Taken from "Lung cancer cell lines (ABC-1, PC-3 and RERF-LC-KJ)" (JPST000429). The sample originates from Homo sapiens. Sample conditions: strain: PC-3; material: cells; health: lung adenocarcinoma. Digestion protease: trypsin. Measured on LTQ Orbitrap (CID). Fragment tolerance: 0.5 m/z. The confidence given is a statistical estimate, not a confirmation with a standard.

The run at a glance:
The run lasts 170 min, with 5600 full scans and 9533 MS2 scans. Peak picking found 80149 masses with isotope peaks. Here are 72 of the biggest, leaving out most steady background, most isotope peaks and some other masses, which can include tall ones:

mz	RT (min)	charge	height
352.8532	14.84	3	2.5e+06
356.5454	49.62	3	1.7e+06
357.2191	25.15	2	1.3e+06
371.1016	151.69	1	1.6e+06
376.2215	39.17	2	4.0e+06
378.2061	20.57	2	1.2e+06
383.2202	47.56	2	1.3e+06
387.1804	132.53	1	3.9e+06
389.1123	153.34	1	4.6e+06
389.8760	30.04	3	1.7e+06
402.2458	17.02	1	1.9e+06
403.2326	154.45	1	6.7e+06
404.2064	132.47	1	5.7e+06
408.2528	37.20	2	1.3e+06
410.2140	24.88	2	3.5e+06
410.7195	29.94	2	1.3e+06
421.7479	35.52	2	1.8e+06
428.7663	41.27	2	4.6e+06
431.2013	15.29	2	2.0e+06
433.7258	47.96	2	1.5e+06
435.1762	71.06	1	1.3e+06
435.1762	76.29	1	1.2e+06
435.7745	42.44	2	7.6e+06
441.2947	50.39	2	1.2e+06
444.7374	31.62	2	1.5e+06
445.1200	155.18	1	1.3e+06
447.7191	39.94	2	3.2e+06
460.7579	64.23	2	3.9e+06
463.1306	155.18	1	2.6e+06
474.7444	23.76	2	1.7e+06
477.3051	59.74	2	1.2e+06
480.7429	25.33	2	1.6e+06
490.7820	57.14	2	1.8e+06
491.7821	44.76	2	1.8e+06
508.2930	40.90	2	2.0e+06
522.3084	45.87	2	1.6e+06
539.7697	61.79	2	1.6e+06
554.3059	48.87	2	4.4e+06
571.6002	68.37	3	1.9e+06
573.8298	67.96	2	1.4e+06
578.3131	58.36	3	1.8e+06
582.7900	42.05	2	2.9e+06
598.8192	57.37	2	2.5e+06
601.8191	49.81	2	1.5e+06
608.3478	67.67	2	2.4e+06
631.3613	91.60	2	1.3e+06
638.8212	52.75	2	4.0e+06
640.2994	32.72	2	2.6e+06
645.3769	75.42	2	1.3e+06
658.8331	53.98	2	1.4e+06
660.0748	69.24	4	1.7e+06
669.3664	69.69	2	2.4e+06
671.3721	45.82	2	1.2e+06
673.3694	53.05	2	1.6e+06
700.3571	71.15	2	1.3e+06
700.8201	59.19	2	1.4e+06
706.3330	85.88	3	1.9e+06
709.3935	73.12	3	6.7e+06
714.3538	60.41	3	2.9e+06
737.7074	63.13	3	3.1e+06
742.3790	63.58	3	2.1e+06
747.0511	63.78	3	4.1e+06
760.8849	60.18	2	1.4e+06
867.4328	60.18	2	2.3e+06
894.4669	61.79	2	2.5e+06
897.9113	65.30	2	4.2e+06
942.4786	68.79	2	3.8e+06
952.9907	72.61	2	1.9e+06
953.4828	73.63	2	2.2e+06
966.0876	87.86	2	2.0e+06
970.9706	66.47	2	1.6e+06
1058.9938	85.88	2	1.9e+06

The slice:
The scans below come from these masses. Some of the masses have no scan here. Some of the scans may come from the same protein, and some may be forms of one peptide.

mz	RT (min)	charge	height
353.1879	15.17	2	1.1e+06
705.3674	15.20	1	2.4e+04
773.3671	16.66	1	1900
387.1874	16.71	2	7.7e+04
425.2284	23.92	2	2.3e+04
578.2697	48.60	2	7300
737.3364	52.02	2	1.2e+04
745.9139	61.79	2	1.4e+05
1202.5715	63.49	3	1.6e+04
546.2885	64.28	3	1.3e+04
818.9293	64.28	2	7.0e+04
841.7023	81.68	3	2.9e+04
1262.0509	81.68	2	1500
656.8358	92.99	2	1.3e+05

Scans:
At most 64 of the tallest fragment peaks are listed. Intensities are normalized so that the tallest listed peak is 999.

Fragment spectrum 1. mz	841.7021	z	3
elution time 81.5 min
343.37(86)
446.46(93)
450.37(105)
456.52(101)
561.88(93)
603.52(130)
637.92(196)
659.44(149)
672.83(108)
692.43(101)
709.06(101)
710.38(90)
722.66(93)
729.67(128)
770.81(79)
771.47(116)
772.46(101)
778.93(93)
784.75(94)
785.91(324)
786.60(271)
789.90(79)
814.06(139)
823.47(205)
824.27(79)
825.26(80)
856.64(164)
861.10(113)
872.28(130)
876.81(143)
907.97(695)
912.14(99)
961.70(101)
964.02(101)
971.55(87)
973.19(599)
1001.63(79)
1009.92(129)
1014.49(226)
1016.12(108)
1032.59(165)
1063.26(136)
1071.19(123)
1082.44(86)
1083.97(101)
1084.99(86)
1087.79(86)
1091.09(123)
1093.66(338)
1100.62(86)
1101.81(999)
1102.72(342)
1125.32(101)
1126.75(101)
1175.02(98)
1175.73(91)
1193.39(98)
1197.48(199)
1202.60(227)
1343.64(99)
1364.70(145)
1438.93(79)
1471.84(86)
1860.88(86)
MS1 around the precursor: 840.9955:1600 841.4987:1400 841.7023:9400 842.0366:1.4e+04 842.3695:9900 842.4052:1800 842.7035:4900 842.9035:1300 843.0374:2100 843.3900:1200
Ion assignments: y3 (343.37); b3 (450.37); y4 (456.52); y5 (603.52); b5 (710.38); y6-H2O (771.47); y12++ (785.91); b6 (823.47); b6 isotope (824.27); y15-H2O++ (964.02); y15++ (973.19); b16++ (1091.09); y17++ (1101.81); b18++ or y18++ (1175.02)
Match: C[+71.0371]FQEMLEEEEEHEWFIPAR [probable]
Source protein: Polyadenylate-binding protein-interacting protein 2 (PAIP2, Q9BPZ3)

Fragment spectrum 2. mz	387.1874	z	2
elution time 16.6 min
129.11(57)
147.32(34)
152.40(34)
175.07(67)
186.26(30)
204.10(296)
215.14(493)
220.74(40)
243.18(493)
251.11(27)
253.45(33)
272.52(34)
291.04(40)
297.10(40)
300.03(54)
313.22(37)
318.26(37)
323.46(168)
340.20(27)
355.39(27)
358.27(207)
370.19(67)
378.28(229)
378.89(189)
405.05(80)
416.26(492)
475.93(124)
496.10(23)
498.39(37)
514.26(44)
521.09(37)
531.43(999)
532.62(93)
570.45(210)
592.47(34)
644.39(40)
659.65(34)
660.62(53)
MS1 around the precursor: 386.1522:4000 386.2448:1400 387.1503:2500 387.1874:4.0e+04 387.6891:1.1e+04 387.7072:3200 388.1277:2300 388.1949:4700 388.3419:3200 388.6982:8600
Ion assignments: y1-H2O (129.11); y1 (147.32); y2-H2O (186.26); y2 (204.10); a2 (215.14); b2 (243.18); b3-H2O (340.20); b3 (358.27); prec-H2O++ (378.28); y4 (416.26); y5-NH3 (514.26); y5 (531.43); y5 isotope (532.62); b5 (570.45)
Match: LEDPDGK [probable]
Source protein: Transmembrane emp24 domain-containing protein 7 (TMED7, Q9Y3B3) (or a close relative)

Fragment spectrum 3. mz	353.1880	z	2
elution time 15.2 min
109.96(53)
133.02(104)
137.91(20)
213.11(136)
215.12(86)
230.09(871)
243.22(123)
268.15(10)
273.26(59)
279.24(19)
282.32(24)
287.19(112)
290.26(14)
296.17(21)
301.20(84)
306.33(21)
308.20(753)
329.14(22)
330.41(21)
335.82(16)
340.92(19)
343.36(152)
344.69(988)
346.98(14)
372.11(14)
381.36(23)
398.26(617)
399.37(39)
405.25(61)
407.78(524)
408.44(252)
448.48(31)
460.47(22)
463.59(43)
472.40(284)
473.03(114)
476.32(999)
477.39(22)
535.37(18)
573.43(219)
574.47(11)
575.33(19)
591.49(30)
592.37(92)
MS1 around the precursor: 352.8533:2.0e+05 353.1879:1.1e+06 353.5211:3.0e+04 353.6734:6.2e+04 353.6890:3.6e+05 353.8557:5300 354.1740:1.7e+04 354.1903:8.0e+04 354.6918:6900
Ion assignments: y1 (133.02); y2-NH3 (213.11); y2 (230.09); b6++ (287.19); y3 (301.20); b3 (308.20); y4 (398.26); y4 isotope (399.37); b4 (405.25); b5 (476.32); b5 isotope (477.39); b6 (573.43); b6 isotope (574.47); y6 (592.37)
Match: IGHPAPN [confident]
Source protein: Peroxiredoxin-1 (PRDX1, Q06830)

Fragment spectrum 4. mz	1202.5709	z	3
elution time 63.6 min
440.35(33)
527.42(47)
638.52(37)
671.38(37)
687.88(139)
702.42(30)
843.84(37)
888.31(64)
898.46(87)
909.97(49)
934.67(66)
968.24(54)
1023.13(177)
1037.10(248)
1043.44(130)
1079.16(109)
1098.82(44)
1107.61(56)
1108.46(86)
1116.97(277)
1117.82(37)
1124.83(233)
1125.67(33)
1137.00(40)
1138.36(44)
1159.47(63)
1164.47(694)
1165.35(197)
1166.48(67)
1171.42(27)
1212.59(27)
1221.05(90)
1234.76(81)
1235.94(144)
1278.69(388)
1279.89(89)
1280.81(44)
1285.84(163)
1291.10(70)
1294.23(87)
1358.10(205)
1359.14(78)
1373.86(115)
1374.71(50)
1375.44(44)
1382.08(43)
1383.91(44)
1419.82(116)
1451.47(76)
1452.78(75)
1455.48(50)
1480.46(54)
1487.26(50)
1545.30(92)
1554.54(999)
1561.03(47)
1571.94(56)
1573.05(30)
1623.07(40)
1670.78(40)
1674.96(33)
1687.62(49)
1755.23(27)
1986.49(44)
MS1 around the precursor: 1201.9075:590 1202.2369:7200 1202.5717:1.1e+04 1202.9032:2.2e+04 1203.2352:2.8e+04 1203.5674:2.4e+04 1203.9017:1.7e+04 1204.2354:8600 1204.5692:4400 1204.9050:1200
Ion assignments: y13++ (687.88); y17++ (909.97); y19++ (1023.13); a10 (1108.46); b21++ (1116.97); y11 (1164.47); b23-H2O++ (1212.59); y24++ (1235.94); b12 (1278.69); b12 isotope (1279.89); b24++ (1285.84); b13 (1375.44); b29++ (1545.30)
Match: HQQEQEAEGVAAPADPEMVTLPLQPSSTM[+15.9949]GQ[+0.9840]VGR [possible]; HQQEQEAEGVAAPADPEMVTLPLQ[+0.9840]PSSTM[+15.9949]GQVGR [unlikely]
Same sequence; the site is what is uncertain.
Source protein: Bcl-2 homologous antagonist/killer (BAK1, Q16611), if the peptide is right

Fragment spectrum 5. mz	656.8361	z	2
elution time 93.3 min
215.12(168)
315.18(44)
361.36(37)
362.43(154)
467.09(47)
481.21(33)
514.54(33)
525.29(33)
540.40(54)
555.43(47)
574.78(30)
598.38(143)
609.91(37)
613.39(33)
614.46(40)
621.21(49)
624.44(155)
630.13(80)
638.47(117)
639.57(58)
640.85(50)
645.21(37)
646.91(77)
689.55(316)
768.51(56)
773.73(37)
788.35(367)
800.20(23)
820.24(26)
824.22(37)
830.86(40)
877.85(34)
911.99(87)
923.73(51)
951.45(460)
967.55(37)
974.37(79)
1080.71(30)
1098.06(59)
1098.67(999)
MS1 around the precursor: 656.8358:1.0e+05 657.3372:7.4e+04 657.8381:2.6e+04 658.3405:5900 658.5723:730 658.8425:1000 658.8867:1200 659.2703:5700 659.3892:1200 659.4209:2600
Ion assignments: y2 (215.12); y3 (362.43); y4 (525.29); y5 (624.44); b6 (689.55); b7 (788.35); b8 (951.45); b9-H2O (1080.71); b9 (1098.67)
Match: MPPYTVVYFPV [confident]
Source protein: Glutathione S-transferase P (GSTP1, P09211)

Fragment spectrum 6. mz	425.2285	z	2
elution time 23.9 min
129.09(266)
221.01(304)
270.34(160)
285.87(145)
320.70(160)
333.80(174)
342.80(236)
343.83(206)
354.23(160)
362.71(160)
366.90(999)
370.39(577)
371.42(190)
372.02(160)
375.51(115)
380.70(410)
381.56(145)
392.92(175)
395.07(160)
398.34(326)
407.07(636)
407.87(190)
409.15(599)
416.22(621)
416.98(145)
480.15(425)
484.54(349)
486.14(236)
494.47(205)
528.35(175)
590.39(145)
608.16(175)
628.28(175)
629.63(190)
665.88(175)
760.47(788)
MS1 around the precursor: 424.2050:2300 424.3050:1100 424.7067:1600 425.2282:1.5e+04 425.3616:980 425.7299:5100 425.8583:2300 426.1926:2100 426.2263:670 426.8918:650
Ion assignments: y2 (221.01); b3 (370.39); b3 isotope (371.42); b7++ (380.70); y4 (409.15); prec-H2O++ (416.22); y5 (480.15); b5 (528.35); y6 (608.16); b7 (760.47)
Match: KIQASTMA [confident]
Source protein: Transgelin-2 (TAGLN2, P37802)

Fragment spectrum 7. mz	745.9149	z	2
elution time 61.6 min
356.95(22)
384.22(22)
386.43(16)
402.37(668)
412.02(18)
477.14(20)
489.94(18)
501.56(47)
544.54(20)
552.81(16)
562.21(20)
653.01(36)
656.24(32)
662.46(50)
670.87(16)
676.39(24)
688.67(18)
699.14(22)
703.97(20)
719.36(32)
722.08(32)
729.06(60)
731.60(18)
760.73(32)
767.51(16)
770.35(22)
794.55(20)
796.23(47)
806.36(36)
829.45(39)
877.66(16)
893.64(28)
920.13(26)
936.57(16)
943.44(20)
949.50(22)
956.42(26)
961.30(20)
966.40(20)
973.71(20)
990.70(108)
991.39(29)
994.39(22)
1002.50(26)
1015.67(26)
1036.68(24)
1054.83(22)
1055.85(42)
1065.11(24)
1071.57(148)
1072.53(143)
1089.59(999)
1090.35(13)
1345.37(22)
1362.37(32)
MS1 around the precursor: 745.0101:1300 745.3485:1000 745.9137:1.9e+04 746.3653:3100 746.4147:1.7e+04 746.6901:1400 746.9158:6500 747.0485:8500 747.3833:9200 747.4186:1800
Ion assignments: y4-H2O (384.22); y4 (402.37); y5 (501.56); b6 (662.46); y8 (829.45); b9 (990.70); b10-H2O (1071.57); b10 (1089.59)
Match: LSAYQVTNLVPGTK [probable]
Source protein: Uroplakin-2 (UPK2, O00526)

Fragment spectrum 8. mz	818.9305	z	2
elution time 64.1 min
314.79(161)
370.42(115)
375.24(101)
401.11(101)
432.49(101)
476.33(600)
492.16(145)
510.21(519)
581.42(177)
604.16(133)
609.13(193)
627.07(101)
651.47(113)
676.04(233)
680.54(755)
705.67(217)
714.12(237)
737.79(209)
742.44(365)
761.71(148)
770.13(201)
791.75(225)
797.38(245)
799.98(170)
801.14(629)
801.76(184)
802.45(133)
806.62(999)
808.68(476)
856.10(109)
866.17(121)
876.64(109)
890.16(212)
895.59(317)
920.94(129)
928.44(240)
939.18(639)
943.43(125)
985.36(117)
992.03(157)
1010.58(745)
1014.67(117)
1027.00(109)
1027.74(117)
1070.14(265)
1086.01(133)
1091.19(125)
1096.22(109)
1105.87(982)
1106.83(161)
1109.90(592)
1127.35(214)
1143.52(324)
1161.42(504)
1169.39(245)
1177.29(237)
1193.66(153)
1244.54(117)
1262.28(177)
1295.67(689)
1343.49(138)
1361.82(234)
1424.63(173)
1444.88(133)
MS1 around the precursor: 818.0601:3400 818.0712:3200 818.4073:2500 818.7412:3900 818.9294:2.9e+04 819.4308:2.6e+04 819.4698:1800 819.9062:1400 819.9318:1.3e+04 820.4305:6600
Ion assignments: y3 (375.24); y4 (476.33); y6 (680.54); b7 (742.44); y8 (808.68); y9 (895.59); y10 (1010.58); b11 (1014.67); y11 (1109.90); y13 (1295.67); b14 (1361.82); b15-H2O (1444.88)
Match: ELVSVVDSGAGFTVTR [confident]
Source protein: Uroplakin-2 (UPK2, O00526)

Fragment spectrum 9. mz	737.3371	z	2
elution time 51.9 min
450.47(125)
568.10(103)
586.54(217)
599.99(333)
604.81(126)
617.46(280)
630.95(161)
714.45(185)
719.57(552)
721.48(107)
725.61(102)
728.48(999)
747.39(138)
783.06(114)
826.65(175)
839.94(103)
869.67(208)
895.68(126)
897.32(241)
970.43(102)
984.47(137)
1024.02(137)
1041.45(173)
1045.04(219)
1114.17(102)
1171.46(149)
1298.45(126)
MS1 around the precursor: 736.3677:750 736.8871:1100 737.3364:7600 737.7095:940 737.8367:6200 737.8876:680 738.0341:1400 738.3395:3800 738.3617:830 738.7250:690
Ion assignments: y10++ (586.54); y6 (617.46); a5 or y7-H2O (714.45); prec-H2O++ (728.48); b7 (970.43); b8 (1041.45); y10 (1171.46)
Match: QC[+71.0371]FYEDIAQGTK [probable]
Source protein: Transmembrane emp24 domain-containing protein 7 (TMED7, Q9Y3B3) (or a close relative)

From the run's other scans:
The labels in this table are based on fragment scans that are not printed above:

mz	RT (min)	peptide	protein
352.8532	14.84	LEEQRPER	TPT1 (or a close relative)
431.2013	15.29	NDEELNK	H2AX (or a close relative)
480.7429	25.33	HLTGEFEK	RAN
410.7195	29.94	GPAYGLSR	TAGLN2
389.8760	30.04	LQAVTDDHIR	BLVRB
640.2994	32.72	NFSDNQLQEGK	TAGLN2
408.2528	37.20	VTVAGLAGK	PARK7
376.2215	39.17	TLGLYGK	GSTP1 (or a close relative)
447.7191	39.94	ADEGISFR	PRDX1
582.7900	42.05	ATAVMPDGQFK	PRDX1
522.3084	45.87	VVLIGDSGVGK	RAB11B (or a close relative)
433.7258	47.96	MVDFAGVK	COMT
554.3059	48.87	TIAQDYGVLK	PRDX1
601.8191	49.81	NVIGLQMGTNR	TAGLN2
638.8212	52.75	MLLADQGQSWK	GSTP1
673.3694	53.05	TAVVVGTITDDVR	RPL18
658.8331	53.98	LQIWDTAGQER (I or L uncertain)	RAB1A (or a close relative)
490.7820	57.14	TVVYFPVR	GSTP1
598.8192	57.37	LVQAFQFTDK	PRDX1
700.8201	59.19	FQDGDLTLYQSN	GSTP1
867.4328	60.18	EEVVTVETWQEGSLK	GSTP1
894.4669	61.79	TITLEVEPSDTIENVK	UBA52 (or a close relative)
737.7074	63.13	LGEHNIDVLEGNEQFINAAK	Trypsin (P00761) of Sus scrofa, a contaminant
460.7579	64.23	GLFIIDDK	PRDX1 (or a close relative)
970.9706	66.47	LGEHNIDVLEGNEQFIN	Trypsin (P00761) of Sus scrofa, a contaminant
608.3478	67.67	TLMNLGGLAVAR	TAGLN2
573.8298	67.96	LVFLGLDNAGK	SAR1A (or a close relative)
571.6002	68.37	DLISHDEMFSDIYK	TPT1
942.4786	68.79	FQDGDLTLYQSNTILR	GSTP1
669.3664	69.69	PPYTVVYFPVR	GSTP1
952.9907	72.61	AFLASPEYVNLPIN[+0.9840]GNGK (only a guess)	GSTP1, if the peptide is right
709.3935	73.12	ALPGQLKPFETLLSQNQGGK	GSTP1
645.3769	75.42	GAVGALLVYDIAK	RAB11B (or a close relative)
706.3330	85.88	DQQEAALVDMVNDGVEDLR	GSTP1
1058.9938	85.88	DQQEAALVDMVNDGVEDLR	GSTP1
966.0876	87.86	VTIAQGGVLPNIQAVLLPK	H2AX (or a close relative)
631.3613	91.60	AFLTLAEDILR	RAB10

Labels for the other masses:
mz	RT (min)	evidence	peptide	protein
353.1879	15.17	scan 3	IGHPAPN	PRDX1
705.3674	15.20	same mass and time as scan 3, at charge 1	IGHPAPN	PRDX1
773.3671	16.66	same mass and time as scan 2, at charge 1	LEDPDGK	TMED7 (or a close relative)
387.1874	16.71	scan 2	LEDPDGK	TMED7 (or a close relative)
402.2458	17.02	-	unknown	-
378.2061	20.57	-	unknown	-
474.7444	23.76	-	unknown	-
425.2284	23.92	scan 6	KIQASTMA	TAGLN2
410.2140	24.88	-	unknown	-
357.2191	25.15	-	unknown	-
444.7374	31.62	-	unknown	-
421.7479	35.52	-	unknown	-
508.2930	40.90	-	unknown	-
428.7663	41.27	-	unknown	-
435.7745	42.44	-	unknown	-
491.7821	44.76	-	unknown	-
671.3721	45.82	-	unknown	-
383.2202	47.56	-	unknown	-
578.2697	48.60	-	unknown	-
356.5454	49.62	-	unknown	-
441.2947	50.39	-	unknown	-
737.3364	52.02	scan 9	QC[+71.0371]FYEDIAQGTK	TMED7 (or a close relative)
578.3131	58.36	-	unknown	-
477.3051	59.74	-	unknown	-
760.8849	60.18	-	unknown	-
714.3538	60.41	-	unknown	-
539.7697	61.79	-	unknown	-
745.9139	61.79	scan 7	LSAYQVTNLVPGTK	UPK2
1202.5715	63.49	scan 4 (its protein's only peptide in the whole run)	HQQEQEAEGVAAPADPEMVTLPLQPSSTM[+15.9949]GQ[+0.9840]VGR (uncertain)	BAK1, if the peptide is right (rests on one peptide)
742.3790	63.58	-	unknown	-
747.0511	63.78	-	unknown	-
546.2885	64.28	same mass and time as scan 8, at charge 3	ELVSVVDSGAGFTVTR	UPK2
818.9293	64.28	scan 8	ELVSVVDSGAGFTVTR	UPK2
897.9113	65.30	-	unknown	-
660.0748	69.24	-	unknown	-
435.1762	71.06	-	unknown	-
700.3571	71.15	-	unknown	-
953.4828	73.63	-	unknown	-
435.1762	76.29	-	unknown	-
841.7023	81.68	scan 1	C[+71.0371]FQEMLEEEEEHEWFIPAR	PAIP2
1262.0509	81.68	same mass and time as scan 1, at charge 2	C[+71.0371]FQEMLEEEEEHEWFIPAR	PAIP2
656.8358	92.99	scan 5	MPPYTVVYFPV	GSTP1
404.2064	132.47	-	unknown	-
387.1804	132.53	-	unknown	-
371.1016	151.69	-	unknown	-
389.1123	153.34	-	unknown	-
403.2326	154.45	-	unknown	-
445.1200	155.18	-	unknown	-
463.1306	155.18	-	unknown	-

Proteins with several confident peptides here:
- Scans 2 and 9: 2 peptides of Transmembrane emp24 domain-containing protein 7 (TMED7, Q9Y3B3). These scans cover residues 47-58 and 77-83 of its 224 residues. Each could also come from a close relative.
- Scans 7 and 8: 2 peptides of Uroplakin-2 (UPK2, O00526). These scans cover residues 85-114 of its 184 residues.